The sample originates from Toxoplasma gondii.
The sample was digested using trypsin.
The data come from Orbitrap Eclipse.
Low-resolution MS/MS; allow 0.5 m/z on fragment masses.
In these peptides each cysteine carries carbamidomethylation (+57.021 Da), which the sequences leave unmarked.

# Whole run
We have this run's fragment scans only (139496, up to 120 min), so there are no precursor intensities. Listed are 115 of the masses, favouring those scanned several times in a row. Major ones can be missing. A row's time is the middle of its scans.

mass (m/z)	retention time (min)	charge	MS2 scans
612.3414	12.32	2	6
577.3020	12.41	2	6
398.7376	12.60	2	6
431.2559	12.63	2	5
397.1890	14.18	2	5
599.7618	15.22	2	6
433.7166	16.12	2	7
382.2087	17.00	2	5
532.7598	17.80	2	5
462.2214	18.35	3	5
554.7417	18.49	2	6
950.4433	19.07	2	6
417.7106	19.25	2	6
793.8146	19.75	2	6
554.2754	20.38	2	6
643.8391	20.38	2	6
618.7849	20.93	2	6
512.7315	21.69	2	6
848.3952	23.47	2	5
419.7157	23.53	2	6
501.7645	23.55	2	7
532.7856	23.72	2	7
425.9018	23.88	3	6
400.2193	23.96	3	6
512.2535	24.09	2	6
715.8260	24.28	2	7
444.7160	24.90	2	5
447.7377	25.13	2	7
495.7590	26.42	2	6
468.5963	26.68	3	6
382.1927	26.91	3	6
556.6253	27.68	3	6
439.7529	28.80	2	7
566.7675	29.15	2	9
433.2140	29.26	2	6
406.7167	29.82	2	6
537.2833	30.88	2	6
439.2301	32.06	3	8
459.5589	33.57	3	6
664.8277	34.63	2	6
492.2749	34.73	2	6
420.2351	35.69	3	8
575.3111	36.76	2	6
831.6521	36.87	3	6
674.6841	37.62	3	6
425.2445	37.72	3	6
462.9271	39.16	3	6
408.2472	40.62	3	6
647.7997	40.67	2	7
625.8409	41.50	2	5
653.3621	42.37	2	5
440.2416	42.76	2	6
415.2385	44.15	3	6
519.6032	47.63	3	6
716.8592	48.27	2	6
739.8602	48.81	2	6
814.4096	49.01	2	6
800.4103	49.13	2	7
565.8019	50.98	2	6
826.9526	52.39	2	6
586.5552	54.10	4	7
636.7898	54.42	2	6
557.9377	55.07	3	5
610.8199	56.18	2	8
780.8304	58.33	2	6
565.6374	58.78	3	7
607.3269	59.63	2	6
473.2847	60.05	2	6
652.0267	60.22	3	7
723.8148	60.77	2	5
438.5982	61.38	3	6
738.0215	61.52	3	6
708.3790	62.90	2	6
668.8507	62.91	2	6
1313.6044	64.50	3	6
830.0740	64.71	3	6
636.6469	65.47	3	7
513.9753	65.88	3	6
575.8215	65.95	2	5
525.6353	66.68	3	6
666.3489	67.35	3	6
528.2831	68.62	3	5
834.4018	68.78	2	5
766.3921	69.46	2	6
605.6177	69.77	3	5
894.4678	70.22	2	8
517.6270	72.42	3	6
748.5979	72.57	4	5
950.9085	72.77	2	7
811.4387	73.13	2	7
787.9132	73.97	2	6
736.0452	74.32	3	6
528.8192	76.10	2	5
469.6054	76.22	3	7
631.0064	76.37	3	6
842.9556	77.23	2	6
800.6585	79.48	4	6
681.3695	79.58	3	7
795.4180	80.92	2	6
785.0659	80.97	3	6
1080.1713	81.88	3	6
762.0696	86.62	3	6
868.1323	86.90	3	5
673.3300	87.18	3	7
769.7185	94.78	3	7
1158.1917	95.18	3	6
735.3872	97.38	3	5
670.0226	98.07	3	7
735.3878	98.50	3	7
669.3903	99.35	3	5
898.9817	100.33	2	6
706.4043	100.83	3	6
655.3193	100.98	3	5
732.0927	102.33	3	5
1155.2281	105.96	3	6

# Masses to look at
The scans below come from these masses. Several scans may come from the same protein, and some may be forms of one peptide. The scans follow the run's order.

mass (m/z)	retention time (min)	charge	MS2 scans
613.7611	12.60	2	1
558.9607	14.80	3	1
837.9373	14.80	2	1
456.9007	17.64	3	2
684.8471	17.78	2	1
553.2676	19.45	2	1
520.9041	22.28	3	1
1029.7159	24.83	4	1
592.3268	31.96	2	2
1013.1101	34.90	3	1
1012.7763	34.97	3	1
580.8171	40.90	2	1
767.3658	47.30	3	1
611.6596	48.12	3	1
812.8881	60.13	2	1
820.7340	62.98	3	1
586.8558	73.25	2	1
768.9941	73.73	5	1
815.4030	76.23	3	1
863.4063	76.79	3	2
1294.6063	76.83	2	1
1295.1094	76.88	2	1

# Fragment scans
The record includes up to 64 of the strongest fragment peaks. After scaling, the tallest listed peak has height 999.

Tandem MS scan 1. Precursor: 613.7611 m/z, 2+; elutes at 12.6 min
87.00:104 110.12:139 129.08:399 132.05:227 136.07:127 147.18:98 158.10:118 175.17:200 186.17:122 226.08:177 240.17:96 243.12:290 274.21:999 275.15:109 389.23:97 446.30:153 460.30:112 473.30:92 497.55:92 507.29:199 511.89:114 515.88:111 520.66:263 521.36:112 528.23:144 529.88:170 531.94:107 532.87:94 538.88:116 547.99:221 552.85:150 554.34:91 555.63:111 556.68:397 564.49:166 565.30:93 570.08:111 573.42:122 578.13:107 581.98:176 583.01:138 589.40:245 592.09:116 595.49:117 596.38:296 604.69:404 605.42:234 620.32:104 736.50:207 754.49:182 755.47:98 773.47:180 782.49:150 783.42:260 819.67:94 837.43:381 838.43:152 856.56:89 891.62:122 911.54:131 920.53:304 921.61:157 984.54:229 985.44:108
What each peak is:
  175.17 y1 +R
  274.21 y2 +V
  389.23 y3 +D
  460.30 y4 +A
  589.40 y5 +E
  736.50 y6 +M(ox)
  837.43 y7 +T
  984.54 y8 +M(ox)
  556.68 y9 2+ +Q
  243.12 b2 +NQ
  158.10 y1-NH3
  226.08 b2-NH3
  473.30 b4-H2O
  620.32 b5-H2O
  604.69 precursor-H2O 2+
  985.44 y8 M+1
Peptide call: NQM(ox)TM(ox)EADVR - high

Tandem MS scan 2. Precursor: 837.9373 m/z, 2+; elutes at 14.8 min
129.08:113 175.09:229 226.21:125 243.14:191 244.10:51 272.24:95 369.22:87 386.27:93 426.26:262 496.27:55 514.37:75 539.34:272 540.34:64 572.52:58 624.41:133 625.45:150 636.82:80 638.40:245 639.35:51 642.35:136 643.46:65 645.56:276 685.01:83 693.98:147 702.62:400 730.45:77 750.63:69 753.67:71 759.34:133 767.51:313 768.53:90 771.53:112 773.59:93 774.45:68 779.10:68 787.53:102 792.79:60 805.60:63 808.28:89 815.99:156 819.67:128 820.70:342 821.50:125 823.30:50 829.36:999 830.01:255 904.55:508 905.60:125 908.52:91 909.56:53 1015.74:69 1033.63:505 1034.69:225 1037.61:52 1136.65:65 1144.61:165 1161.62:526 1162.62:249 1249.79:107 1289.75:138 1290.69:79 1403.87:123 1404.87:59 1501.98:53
What each peak is:
  175.09 y1 +R
  426.26 y4 +GGH
  539.34 y5 +L
  638.40 y6 +V
  767.51 y7 +E
  904.55 y8 +H
  1033.63 y9 +E
  1161.62 y10 +Q
  1289.75 y11 +K
  645.56 y11 2+
  1403.87 y12 +N
  702.62 y12 2+
  787.53 y14 2+ +GI
  272.24 b3 +TGI
  386.27 b4 +N
  514.37 b5 +K
  642.35 b6 +Q
  771.53 b7 +E
  908.52 b8 +H
  1037.61 b9 +E
  1136.65 b10 +V
  1249.79 b11 +L
  1144.61 y10-NH3
  572.52 y10-H2O 2+
  496.27 b5-H2O
  624.41 b6-H2O
  369.22 y3 or b4-NH3
  625.45 b6-NH3 or b11 2+
  829.36 precursor-H2O 2+
  540.34 y5 M+1
  639.35 y6 M+1
  643.46 b6 M+1
  768.53 y7 M+1
  905.60 y8 M+1
  909.56 b8 M+1
  1034.69 y9 M+1
  1162.62 y10 M+1
  1290.69 y11 M+1
  1404.87 y12 M+1
Peptide call: TGINKQEHEVLGGHR - high

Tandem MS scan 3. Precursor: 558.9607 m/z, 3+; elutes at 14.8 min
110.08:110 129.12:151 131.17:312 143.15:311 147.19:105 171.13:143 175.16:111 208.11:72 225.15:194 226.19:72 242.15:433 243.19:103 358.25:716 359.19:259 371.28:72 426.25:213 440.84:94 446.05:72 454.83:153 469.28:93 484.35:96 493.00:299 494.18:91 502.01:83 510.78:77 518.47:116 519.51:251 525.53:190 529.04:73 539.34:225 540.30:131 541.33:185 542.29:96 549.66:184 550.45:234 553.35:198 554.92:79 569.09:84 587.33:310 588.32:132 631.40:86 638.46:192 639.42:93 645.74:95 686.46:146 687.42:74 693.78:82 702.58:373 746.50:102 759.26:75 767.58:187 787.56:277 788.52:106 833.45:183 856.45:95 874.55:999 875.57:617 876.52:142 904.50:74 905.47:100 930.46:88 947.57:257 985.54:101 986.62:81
The same neutral mass as scan 2, in a different charge state and at about the same time. The peaks in common include scan 2's y4, y5, y6, y7, y8, y11 2+, y12 2+ and y14 2+.
What each peak is:
  175.16 y1 +R
  426.25 y4 +GGH
  539.34 y5 +L
  638.46 y6 +V
  767.58 y7 +E
  904.50 y8 +H
  645.74 y11 2+ +KQE
  702.58 y12 2+ +N
  759.26 y13 2+ +I
  787.56 y14 2+ +G
  525.53 y14 3+
  454.83 b8 2+
  519.51 b9 2+ +E
  569.09 b10 2+ +V
  446.05 b8-H2O 2+
  131.17 a2
  358.25 a4
  553.35 precursor-H2O 3+
  110.08 imm. H
  639.42 y6 M+1
Peptide call: TGINKQEHEVLGGHR - high

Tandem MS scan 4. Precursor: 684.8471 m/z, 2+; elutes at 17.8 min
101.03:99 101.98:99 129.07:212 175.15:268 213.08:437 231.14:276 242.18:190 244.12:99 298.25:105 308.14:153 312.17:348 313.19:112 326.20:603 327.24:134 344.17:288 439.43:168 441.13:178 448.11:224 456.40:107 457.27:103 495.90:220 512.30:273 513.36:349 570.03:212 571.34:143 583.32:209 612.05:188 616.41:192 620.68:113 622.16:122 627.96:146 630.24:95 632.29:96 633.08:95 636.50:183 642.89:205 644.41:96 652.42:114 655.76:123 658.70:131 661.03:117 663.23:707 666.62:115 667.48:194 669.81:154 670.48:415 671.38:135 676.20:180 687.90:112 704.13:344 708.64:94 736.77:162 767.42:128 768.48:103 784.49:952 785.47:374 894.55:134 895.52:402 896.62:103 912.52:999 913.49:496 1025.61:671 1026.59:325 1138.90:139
What each peak is:
  175.15 y1 +R
  312.17 y2 +H
  441.13 y3 +E
  512.30 y4 +A
  583.32 y5 +A
  670.48 y6 +S
  784.49 y7 +N
  912.52 y8 +Q
  1025.61 y9 +L
  513.36 y9 2+
  570.03 y10 2+ +I
  231.14 b2 +ET
  344.17 b3 +I
  652.42 y6-H2O
  767.42 y7-NH3
  894.55 y8-H2O
  213.08 b2-H2O
  326.20 b3-H2O
  439.43 b4-H2O
  676.20 precursor-H2O 2+
  671.38 y6 M+1
  785.47 y7 M+1
  913.49 y8 M+1
  1026.59 y9 M+1
Peptide call: ETILQNSAAEHR - high

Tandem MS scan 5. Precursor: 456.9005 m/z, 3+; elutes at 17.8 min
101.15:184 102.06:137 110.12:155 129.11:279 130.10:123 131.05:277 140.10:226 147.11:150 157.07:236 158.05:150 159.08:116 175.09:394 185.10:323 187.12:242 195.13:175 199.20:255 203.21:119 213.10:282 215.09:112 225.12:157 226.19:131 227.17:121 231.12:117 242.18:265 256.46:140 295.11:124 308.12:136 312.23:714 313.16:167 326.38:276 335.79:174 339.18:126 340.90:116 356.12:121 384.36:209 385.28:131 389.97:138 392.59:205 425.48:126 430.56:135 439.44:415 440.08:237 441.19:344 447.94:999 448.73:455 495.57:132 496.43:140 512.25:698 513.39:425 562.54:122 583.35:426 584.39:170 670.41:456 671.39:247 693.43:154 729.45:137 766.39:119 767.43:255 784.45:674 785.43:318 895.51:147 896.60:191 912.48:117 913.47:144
The same neutral mass as scan 4, at another charge and at about the same time. Recurring here: that scan's y1, y2, y3, y4, y5, y6, y7 and y8.
What each peak is:
  175.09 y1 +R
  312.23 y2 +H
  441.19 y3 +E
  512.25 y4 +A
  583.35 y5 +A
  670.41 y6 +S
  335.79 y6 2+
  784.45 y7 +N
  912.48 y8 +Q
  231.12 b2 +ET
  767.43 y7-NH3
  213.10 b2-H2O
  203.21 a2
  110.12 imm. H
  584.39 y5 M+1
  671.39 y6 M+1
  785.43 y7 M+1
Peptide call: ETILQNSAAEHR - high

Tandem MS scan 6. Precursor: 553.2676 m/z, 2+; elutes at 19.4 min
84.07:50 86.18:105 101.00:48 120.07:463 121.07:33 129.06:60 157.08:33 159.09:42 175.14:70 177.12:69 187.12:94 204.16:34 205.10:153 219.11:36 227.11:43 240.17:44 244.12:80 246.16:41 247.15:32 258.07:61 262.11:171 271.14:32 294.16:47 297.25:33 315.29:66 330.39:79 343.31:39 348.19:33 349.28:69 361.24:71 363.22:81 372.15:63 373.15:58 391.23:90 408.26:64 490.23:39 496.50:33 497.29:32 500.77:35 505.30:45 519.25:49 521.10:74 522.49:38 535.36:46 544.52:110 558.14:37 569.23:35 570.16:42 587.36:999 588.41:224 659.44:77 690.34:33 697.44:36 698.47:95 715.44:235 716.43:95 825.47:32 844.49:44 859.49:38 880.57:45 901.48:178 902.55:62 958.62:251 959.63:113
What each peak is:
  175.14 y1 +R
  361.24 y3 +VS
  490.23 y4 +E
  587.36 y5 +P
  294.16 y5 2+
  715.44 y6 +Q
  901.48 y8 +GE
  958.62 y9 +G
  205.10 b2 +FG
  391.23 b4 +GE
  519.25 b5 +Q
  343.31 y3-H2O
  697.44 y6-H2O
  698.47 y6-NH3
  187.12 b2-H2O
  244.12 b3-H2O
  177.12 a2
  363.22 a4
  262.11 b3 or y2
  544.52 precursor-H2O 2+
  588.41 y5 M+1
  716.43 y6 M+1
  902.55 y8 M+1
  959.63 y9 M+1
Peptide call: FGGEQPEVSR - high

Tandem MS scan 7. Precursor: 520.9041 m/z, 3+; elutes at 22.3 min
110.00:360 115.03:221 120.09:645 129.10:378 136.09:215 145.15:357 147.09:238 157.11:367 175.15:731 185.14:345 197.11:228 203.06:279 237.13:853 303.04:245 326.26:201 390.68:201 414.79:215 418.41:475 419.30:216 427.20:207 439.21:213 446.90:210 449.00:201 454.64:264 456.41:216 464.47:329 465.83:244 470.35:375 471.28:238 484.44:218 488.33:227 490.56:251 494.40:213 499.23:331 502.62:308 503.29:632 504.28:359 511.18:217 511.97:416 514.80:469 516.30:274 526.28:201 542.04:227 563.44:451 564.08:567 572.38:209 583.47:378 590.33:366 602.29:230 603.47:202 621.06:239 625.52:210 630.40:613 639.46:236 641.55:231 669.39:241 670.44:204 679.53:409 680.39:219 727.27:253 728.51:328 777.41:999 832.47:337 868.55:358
What each peak is:
  175.15 y1 +R
  418.41 y4 +GVS
  590.33 y6 +GD
  832.47 y8 +EL
  679.53 y13 2+
  203.06 b2 +SD
  157.11 y1-H2O
  516.30 y5-NH3
  110.00 imm. H
Peptide call: SDSDSHVELGDGVSR via the M+1 peak - medium

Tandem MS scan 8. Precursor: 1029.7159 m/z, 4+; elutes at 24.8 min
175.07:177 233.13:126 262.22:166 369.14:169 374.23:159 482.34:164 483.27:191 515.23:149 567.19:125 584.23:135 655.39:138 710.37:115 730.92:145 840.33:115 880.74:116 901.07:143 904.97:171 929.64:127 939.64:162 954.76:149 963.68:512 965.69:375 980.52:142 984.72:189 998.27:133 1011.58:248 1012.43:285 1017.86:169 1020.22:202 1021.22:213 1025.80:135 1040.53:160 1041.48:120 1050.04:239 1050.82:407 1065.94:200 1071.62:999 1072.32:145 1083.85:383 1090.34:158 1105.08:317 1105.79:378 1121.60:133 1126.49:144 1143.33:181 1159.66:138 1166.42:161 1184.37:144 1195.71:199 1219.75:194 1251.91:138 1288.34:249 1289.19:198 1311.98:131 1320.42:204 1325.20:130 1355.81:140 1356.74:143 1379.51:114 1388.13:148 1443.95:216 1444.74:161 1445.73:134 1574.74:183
What each peak is:
  374.23 y4
  840.33 y8
  1040.53 y10 +SL
  1071.62 y20 2+
  1251.91 y24 2+
  1320.42 y25 2+ +H
  880.74 y25 3+
  1355.81 y26 2+ +A
  984.72 y28 3+ +LQ
  1166.42 y33 3+
  1159.66 y11-H2O
  515.23 b5-NH3
  175.07 y1 or b2
  1041.48 y10 M+1
Peptide call: SSENNSALTPYLQAHADSSPHSSNSHAM(ox)HSLNQSHAAGR via the M+1 peak - medium; or SSENN(deam)SALTPYLQAHADSSPHSSNSHAM(ox)HSLNQSHAAGR - very low; or SSEN(deam)NSALTPYLQAHADSSPHSSNSHAM(ox)HSLNQSHAAGR - very low

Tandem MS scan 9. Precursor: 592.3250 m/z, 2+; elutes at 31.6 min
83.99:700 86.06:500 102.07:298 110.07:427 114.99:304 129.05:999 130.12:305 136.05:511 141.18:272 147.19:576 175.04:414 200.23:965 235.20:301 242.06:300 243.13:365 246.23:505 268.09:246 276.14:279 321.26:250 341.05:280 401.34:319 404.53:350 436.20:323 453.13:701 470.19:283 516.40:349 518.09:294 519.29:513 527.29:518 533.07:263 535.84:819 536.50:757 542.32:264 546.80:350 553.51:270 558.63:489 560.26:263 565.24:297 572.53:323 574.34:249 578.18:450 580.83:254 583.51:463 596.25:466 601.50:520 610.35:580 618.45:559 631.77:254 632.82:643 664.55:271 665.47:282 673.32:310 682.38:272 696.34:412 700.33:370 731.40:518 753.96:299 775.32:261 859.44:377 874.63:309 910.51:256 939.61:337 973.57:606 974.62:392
What each peak is:
  175.04 y1 +R
  276.14 y2 +T
  519.29 y4 +DQ
  618.45 y5 +V
  731.40 y6 +L
  859.44 y7 +Q
  973.57 y8 +N
  535.84 y9 2+ +P
  453.13 b4
  665.47 b6 +LV
  436.20 b4-NH3
  583.51 precursor-H2O 2+
  974.62 y8 M+1
Peptide call: LPNQLVDQTR - high

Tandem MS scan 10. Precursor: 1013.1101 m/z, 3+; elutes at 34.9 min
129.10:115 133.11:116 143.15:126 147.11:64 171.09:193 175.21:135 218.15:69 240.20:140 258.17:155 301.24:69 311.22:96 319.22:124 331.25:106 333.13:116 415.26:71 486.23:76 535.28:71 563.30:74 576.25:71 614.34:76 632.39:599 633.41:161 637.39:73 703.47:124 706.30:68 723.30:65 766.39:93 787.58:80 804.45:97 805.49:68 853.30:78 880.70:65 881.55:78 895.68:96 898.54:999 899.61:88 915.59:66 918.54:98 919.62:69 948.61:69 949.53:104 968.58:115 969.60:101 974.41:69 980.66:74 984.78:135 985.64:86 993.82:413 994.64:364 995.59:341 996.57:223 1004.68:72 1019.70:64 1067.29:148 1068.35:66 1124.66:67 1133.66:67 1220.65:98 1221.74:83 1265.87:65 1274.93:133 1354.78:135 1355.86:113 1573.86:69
What each peak is:
  147.11 y1 +K
  218.15 y2 +A
  319.22 y3 +T
  535.28 y5 +SE
  632.39 y6 +P
  703.47 y7 +A
  804.45 y8 +T
  918.54 y9 +N
  1019.70 y10 +T
  1133.66 y11 +N
  1220.65 y12 +S
  1573.86 y15 +SHE
  787.58 y15 2+
  895.68 y17 2+ +SE
  993.82 y19 2+ +PV
  1067.29 y20 2+ +F
  1274.93 y24 2+
  1354.78 y25 2+ +C
  171.09 b2 +VA
  258.17 b3 +S
  331.25 b7 2+
  129.10 y1-H2O
  614.34 y6-H2O
  240.20 b3-H2O
  311.22 b4-H2O
  723.30 b14-H2O 2+
  143.15 a2
  633.41 y6 M+1
  919.62 y9 M+1
  1221.74 y12 M+1
Peptide call: VASACGDENFPVSESHESNTNTAPSETAK via the M+1 peak - fairly high

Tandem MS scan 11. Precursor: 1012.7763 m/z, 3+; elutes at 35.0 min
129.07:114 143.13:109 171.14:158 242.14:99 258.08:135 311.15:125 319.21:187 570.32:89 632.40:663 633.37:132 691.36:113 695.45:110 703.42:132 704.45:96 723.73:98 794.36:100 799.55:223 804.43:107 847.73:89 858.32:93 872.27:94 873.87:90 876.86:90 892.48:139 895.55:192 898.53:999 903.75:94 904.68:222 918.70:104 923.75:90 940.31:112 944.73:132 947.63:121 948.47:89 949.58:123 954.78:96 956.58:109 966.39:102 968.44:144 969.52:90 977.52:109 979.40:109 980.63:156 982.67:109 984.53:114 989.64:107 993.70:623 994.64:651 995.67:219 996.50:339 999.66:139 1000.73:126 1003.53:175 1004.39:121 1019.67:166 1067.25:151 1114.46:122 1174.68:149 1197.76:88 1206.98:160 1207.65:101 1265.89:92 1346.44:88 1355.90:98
What each peak is:
  319.21 y3 +TAK
  632.40 y6 +PSE
  703.42 y7 +A
  804.43 y8 +T
  1019.67 y10 +TN
  895.55 y17 2+
  993.70 y19 2+ +PV
  1067.25 y20 2+ +F
  903.75 y25 3+
  171.14 b2 +VA
  258.08 b3 +S
  984.53 y19-H2O 2+
  311.15 b4-H2O
  143.13 a2
  633.37 y6 M+1
Peptide call: VASACGDENFPVSESHESNTNTAPSETAK - fairly high

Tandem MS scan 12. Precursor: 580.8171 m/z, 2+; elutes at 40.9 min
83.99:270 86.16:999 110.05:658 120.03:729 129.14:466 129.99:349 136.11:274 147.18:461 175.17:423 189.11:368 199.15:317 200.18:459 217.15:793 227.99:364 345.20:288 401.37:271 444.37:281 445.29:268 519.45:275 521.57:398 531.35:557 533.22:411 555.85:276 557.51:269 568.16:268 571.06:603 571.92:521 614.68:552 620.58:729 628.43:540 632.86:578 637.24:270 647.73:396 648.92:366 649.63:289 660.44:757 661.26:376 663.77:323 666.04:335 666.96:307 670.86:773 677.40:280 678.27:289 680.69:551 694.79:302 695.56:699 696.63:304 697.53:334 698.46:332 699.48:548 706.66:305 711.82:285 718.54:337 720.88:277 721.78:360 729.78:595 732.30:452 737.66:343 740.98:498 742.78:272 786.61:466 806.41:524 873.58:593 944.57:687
What each peak is:
  175.17 y1 +R
  345.20 y3 +GL
  444.37 y4 +V
  557.51 y5 +L
  628.43 y6 +A
  699.48 y7 +A
  786.61 y8 +S
  873.58 y9 +S
  944.57 y10 +A
  217.15 b2 +SE
  533.22 b6
  199.15 b2-H2O
  189.11 a2
  86.16 imm. L/I
Peptide call: SEASSAALVGLR - high

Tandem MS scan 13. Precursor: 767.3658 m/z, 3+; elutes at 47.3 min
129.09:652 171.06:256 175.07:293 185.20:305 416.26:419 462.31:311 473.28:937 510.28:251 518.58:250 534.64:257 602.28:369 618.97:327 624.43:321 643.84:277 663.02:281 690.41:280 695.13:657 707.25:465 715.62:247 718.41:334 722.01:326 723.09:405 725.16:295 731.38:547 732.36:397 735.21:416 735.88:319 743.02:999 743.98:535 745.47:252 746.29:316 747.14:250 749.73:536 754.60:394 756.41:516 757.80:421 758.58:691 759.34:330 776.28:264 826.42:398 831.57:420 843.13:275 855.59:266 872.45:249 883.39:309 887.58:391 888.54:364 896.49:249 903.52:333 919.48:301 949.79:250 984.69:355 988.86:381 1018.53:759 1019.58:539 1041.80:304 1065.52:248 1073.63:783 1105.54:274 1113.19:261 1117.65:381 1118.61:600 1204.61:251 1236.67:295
What each peak is:
  175.07 y1 +R
  416.26 y4 +PSG
  473.28 y5 +G
  602.28 y6 +E
  731.38 y7 +E
  887.58 y9 +GV
  1117.65 y11 +ET
  695.13 y14 2+ +ATV
  745.47 y15 2+ +T
  129.09 b2 +GA
  624.43 b8
  707.25 b16 2+
  735.21 b17 2+ +G
  1065.52 b13-H2O
Peptide call: GAPGGVGQADTATVETGVEEGPSGR via the M+1 peak - fairly high

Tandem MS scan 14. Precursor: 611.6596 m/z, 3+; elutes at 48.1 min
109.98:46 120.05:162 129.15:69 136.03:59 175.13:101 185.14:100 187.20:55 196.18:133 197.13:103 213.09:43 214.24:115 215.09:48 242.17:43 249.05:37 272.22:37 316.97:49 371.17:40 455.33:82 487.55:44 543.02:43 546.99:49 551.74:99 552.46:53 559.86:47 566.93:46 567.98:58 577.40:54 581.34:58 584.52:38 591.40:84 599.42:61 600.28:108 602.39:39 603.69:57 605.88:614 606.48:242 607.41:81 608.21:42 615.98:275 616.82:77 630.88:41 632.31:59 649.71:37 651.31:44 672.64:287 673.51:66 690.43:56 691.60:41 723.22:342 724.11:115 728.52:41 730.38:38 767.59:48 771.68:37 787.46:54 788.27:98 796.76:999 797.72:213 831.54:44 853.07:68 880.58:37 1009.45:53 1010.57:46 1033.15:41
What each peak is:
  175.13 y1 +R
  632.31 y5
  551.74 y9 2+
  615.98 y10 2+ +Q
  672.64 y11 2+ +L
  723.22 y12 2+ +T
  796.76 y13 2+ +F
  853.07 y14 2+ +I
  242.17 b2 +QI
  730.38 y6-NH3
  371.17 b3-H2O
  214.24 a2
  605.88 precursor-H2O 3+
  120.05 imm. F
Peptide call: QIFTLQQQVDRETAR - high

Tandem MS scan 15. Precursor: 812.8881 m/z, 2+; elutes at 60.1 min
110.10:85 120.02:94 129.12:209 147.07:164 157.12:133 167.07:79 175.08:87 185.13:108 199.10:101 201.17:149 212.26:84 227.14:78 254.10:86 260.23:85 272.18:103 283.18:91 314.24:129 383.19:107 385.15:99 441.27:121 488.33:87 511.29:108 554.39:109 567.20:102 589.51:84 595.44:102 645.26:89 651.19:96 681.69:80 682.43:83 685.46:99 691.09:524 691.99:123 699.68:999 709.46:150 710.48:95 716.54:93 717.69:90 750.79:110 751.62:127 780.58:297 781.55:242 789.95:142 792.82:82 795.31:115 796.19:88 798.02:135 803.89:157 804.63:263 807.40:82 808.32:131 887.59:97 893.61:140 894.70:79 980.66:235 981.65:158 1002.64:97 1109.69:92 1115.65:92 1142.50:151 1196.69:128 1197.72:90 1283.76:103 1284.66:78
What each peak is:
  147.07 y1 +K
  260.23 y2 +L
  595.44 y5 +STF
  709.46 y6 +N
  780.58 y7 +A
  893.61 y8 +I
  980.66 y9 +S
  1109.69 y10 +E
  1196.69 y11 +S
  1283.76 y12 +S
  691.09 y13 2+ +P
  645.26 b6
  129.12 y1-H2O
  227.14 b2-H2O
  314.24 a3
  488.33 a5
  803.89 precursor-H2O 2+
  120.02 imm. F
  894.70 y8 M+1
  981.65 y9 M+1
  1197.72 y11 M+1
  1284.66 y12 M+1
Peptide call: EDPSSESIANSTFLK - high

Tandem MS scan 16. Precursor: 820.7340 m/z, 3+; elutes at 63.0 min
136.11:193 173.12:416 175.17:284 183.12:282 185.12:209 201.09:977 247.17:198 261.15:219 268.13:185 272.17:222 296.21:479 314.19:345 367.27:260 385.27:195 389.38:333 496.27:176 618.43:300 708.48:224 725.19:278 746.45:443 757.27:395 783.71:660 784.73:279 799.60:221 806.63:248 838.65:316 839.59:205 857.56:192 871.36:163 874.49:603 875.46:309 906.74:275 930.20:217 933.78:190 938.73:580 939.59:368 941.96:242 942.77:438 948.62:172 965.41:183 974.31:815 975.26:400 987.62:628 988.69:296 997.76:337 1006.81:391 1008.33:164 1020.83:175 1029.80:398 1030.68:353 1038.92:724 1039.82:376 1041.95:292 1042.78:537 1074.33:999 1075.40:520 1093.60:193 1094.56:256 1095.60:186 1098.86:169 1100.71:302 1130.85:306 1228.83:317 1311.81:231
What each peak is:
  175.17 y1 +R
  389.38 y3 +TL
  618.43 y5 +ND
  746.45 y6 +Q
  874.49 y7 +Q
  987.62 y8 +L
  1100.71 y9 +L
  1228.83 y10 +Q
  757.27 y12 2+ +HM(ox)
  838.65 y13 2+ +Y
  938.73 y15 2+ +AE
  974.31 y16 2+ +A
  1038.92 y17 2+ +E
  1074.33 y18 2+ +A
  1130.85 y19 2+ +L
  201.09 b2 +EA
  314.19 b3 +L
  385.27 b4 +A
  948.62 b9
  183.12 b2-H2O
  296.21 b3-H2O
  367.27 b4-H2O
  496.27 b5-H2O
  173.12 a2
  136.11 imm. Y
  875.46 y7 M+1
  988.69 y8 M+1
Peptide call: EALAEAAEYHM(ox)QLLQQNDTLR - high

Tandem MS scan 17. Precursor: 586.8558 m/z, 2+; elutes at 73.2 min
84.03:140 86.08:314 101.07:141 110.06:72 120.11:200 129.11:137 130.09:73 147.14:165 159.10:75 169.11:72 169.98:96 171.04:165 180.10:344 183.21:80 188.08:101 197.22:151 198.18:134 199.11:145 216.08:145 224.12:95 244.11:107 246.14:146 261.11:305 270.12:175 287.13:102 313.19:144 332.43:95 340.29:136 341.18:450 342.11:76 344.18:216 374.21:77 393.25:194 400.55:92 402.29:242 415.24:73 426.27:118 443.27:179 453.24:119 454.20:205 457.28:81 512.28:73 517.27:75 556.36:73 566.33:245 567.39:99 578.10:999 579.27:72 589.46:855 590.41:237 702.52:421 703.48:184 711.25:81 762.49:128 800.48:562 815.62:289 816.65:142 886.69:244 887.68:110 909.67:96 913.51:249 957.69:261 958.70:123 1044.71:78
What each peak is:
  147.14 y1 +K
  246.14 y2 +V
  393.25 y3 +F
  589.46 y5 +PV
  702.52 y6 +L
  815.62 y7 +L
  886.69 y8 +A
  957.69 y9 +A
  1044.71 y10 +S
  216.08 b2 +QS
  287.13 b3 +A
  129.11 y1-H2O
  199.11 b2-NH3
  270.12 b3-NH3
  340.29 b4-H2O
  341.18 b4-NH3
  453.24 b5-H2O
  454.20 b5-NH3
  566.33 b6-H2O
  762.49 b8-H2O
  909.67 b9-H2O
  101.07 a1
  188.08 a2
  556.36 a6
  578.10 precursor-H2O 2+
  86.08 imm. L/I
  120.11 imm. F
  590.41 y5 M+1
  703.48 y6 M+1
  816.65 y7 M+1
  887.68 y8 M+1
  958.70 y9 M+1
Peptide call: QSAALLPVFVK - high

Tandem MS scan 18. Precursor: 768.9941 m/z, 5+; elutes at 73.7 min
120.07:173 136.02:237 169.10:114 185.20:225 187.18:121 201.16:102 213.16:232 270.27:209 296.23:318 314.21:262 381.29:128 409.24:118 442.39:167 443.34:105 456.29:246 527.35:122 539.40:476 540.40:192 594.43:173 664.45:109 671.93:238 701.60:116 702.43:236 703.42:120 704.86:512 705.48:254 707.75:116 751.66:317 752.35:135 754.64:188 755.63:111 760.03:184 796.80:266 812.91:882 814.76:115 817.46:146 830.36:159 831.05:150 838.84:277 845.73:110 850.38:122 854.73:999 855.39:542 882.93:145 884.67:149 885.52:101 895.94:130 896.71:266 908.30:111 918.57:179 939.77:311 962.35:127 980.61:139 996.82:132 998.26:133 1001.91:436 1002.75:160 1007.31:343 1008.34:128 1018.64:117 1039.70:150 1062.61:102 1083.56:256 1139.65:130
What each peak is:
  456.29 y4
  527.35 y5 +A
  664.45 y6 +H
  908.30 y18 2+
  1007.31 y20 2+ +PT
  671.93 y20 3+
  1001.91 y29 3+
  213.16 b2 +VL
  314.21 b3 +T
  296.23 b3-H2O
  409.24 b4-H2O
  918.57 b9-H2O
  185.20 a2
  120.07 imm. F
  136.02 imm. Y
Peptide call: VLTLPAPFPSHM(ox)IAVTHPTGETLGSGSELGYHAPPSR - fairly high

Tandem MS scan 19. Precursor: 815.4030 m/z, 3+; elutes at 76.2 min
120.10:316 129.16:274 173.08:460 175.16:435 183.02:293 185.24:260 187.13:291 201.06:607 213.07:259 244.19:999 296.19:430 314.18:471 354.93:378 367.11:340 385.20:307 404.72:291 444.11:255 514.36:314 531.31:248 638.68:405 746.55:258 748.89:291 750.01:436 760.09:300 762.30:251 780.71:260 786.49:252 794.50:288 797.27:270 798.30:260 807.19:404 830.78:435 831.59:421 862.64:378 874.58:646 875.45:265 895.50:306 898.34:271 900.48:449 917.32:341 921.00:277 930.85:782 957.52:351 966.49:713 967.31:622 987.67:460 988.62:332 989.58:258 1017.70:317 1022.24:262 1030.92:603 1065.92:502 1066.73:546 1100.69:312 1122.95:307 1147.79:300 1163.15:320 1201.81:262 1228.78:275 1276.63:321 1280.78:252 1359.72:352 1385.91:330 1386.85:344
Against scan 16, this peptide measures about 15.99 Da lighter. Recurring here: that scan's b3, b4, y1, y6, y7, y8, y9 and y10. Shifted by that mass, divided by the ion's charge: that scan's y13 2+ to 830.78, y15 2+ to 930.85, y17 2+ to 1030.92, y18 2+ to 1065.92, y19 2+ to 1122.95.
What each peak is:
  175.16 y1 +R
  746.55 y6
  874.58 y7 +Q
  987.67 y8 +L
  1100.69 y9 +L
  1228.78 y10 +Q
  1359.72 y11 +M
  830.78 y13 2+ +YH
  930.85 y15 2+ +AE
  1030.92 y17 2+ +EA
  1065.92 y18 2+ +A
  1122.95 y19 2+ +L
  201.06 b2 +EA
  314.18 b3 +L
  385.20 b4 +A
  514.36 b5 +E
  183.02 b2-H2O
  296.19 b3-H2O
  173.08 a2
  748.89 y12 2+ or y19 3+
  875.45 y7 M+1
  988.62 y8 M+1
Peptide call: EALAEAAEYHMQLLQQNDTLR - high

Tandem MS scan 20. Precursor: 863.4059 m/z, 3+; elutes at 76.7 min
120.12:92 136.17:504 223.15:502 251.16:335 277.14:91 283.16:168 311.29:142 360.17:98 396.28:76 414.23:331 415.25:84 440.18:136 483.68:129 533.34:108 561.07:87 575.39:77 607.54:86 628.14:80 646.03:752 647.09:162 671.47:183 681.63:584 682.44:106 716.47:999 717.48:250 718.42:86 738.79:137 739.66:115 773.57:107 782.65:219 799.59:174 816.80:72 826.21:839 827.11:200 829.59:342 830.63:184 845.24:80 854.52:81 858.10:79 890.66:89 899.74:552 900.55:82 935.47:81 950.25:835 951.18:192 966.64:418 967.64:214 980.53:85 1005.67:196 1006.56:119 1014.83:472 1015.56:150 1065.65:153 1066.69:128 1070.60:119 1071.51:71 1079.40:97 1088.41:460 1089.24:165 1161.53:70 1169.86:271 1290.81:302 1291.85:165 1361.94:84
What each peak is:
  716.47 y7
  829.59 y8 +L
  966.64 y9 +H
  1065.65 y10 +V
  1290.81 y12 +PQ
  646.03 y12 2+
  1361.94 y13 +A
  681.63 y13 2+
  738.79 y14 2+ +D
  782.65 y15 2+ +S
  826.21 y16 2+ +S
  899.74 y17 2+ +F
  950.25 y18 2+ +T
  1014.83 y19 2+ +E
  1088.41 y20 2+ +F
  1169.86 y21 2+ +Y
  251.16 b2 +SY
  414.23 b3 +Y
  890.66 y17-H2O 2+
  1005.67 y19-H2O 2+
  396.28 b3-H2O
  223.15 a2
  533.34 a4 or y10 2+
  120.12 imm. F
  136.17 imm. Y
  415.25 b3 M+1
  717.48 y7 M+1
  830.63 y8 M+1
  967.64 y9 M+1
  1066.69 y10 M+1
  1291.85 y12 M+1
Peptide call: SYYFETFSSDAPQVHLPQASASR - high

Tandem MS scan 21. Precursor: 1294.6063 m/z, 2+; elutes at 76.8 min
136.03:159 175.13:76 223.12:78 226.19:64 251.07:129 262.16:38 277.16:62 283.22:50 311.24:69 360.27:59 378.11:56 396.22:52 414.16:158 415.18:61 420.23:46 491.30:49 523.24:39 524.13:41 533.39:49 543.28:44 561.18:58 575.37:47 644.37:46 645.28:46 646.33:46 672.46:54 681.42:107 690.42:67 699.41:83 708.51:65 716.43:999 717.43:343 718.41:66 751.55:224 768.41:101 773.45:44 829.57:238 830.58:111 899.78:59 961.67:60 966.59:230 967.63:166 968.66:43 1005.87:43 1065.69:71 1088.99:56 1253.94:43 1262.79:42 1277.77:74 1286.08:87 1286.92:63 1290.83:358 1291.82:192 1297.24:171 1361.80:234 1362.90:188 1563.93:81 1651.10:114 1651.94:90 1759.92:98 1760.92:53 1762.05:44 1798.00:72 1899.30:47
Same neutral mass as scan 20, in a different charge state and at about the same time. Shared peaks include that scan's y7, y8, y9, y10, y12, y13, y13 2+ and y17 2+.
What each peak is:
  175.13 y1 +R
  262.16 y2 +S
  420.23 y4 +SA
  491.30 y5 +A
  716.43 y7 +PQ
  829.57 y8 +L
  966.59 y9 +H
  1065.69 y10 +V
  1290.83 y12 +PQ
  1361.80 y13 +A
  681.42 y13 2+
  1563.93 y15 +SD
  1651.10 y16 +S
  1798.00 y17 +F
  899.78 y17 2+
  251.07 b2 +SY
  414.16 b3 +Y
  561.18 b4 +F
  690.42 b5 +E
  1759.92 b15
  699.41 y7-NH3
  396.22 b3-H2O
  543.28 b4-H2O
  773.45 b6-H2O
  223.12 a2
  533.39 a4
  136.03 imm. Y
  415.18 b3 M+1
  717.43 y7 M+1
  830.58 y8 M+1
  967.63 y9 M+1
  1291.82 y12 M+1
  1362.90 y13 M+1
  1651.94 y16 M+1
  1760.92 b15 M+1
Peptide call: SYYFETFSSDAPQVHLPQASASR - high

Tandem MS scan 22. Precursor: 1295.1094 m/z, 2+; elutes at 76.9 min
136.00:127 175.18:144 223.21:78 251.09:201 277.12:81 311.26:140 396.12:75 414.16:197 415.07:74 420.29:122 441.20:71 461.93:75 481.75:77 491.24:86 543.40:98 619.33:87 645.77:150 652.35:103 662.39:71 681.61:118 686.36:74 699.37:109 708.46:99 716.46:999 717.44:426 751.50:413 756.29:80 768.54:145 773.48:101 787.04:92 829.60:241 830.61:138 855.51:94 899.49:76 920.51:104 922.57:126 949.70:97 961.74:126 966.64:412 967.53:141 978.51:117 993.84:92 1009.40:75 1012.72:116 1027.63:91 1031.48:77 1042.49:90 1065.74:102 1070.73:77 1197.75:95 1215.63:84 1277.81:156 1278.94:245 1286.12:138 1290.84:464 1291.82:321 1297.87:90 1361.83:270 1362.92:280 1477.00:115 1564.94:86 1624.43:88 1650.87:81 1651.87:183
What each peak is:
  175.18 y1 +R
  420.29 y4 +SAS
  491.24 y5 +A
  619.33 y6 +Q
  716.46 y7 +P
  829.60 y8 +L
  966.64 y9 +H
  1065.74 y10 +V
  1290.84 y12 +PQ
  1361.83 y13 +A
  681.61 y13 2+
  1477.00 y14 +D
  1650.87 y16 +SS
  899.49 y17 2+ +F
  251.09 b2 +SY
  414.16 b3 +Y
  699.37 y7-NH3
  396.12 b3-H2O
  543.40 b4-H2O
  773.48 b6-H2O
  920.51 b7-H2O
  223.21 a2
  662.39 a5
  136.00 imm. Y
  415.07 b3 M+1
  717.44 y7 M+1
  830.61 y8 M+1
  967.53 y9 M+1
  1291.82 y12 M+1
  1362.92 y13 M+1
Peptide call: SYYFETFSSDAPQVHLPQASASR via the M+1 peak - high

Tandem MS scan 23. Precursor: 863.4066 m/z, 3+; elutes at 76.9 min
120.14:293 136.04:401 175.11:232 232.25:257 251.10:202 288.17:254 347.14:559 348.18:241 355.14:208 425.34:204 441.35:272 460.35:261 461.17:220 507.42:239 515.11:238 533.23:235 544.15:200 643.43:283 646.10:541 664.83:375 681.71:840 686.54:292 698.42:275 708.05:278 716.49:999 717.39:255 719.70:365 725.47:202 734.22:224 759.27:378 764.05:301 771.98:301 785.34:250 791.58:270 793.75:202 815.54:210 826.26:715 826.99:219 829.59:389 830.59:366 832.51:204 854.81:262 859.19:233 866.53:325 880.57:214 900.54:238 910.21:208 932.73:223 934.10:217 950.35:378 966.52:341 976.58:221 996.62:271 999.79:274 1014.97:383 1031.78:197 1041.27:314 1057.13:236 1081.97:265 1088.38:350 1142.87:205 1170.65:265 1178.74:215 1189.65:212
Same neutral mass as scan 21, in a different charge state and at about the same time. Recurring here: that scan's b2, y1, y7, y8, y9 and y13 2+.
What each peak is:
  175.11 y1 +R
  716.49 y7
  829.59 y8 +L
  966.52 y9 +H
  646.10 y12 2+ +PQV
  681.71 y13 2+ +A
  826.26 y16 2+ +SSD
  950.35 y18 2+ +TF
  1014.97 y19 2+ +E
  1088.38 y20 2+ +F
  251.10 b2 +SY
  791.58 b6
  880.57 b15 2+
  976.58 b17-H2O 2+
  698.42 b12 2+ or y7-H2O
  120.14 imm. F
  136.04 imm. Y
  717.39 y7 M+1
Peptide call: SYYFETFSSDAPQVHLPQASASR - high

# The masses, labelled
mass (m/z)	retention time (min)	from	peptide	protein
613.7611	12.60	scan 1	NQM(ox)TM(ox)EADVR	Uncharacterized protein (S8F2L4)
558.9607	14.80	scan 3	TGINKQEHEVLGGHR	Uncharacterized protein (S8F2L4)
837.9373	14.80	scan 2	TGINKQEHEVLGGHR	Uncharacterized protein (S8F2L4)
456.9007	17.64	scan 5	ETILQNSAAEHR	Uncharacterized protein (S8F2L4)
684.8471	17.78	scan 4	ETILQNSAAEHR	Uncharacterized protein (S8F2L4)
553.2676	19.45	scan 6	FGGEQPEVSR	Uncharacterized protein (S8F2L4)
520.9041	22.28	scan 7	SDSDSHVELGDGVSR via the M+1 peak (uncertain)	Methyltransferase (S8F4X6), if the peptide is right
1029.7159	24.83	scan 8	SSENNSALTPYLQAHADSSPHSSNSHAM(ox)HSLNQSHAAGR via the M+1 peak (modification uncertain)	Uncharacterized protein (S8F2L4)
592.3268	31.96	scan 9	LPNQLVDQTR	Methyltransferase (S8F4X6)
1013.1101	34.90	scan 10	VASACGDENFPVSESHESNTNTAPSETAK via the M+1 peak	Methyltransferase (S8F4X6)
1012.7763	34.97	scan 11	VASACGDENFPVSESHESNTNTAPSETAK	Methyltransferase (S8F4X6)
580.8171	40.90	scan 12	SEASSAALVGLR	Methyltransferase (S8F4X6)
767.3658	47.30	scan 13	GAPGGVGQADTATVETGVEEGPSGR via the M+1 peak	-
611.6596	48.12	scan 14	QIFTLQQQVDRETAR	Uncharacterized protein (S8F2L4)
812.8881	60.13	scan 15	EDPSSESIANSTFLK	Methyltransferase (S8F4X6)
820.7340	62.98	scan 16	EALAEAAEYHM(ox)QLLQQNDTLR	Uncharacterized protein (S8F2L4)
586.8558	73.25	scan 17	QSAALLPVFVK	Uncharacterized protein (S8F2L4)
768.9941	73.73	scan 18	VLTLPAPFPSHM(ox)IAVTHPTGETLGSGSELGYHAPPSR	Uncharacterized protein (S8F2L4)
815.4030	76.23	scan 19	EALAEAAEYHMQLLQQNDTLR	Uncharacterized protein (S8F2L4)
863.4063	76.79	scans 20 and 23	SYYFETFSSDAPQVHLPQASASR	Uncharacterized protein (S8F2L4)
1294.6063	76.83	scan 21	SYYFETFSSDAPQVHLPQASASR	Uncharacterized protein (S8F2L4)
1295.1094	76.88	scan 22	SYYFETFSSDAPQVHLPQASASR via the M+1 peak	Uncharacterized protein (S8F2L4)

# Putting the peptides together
- Scans 1, 2, 3, 4, 5, 6, 8, 14, 16, 17, 18, 19, 20, 21, 22 and 23: 10 peptides of Uncharacterized protein (TGME49_232780, S8F2L4). These scans cover residues 56-92, 150-172, 196-234, 269-306, 317-326, 387-401, 408-417 and 461-481 of its 713 residues.
- Scans 9, 10, 11, 12 and 15: 4 peptides of Methyltransferase (TGME49_272210, S8F4X6). These scans cover residues 426-440, 619-628, 773-784 and 832-860 of its 946 residues. Scan 7 may belong here too.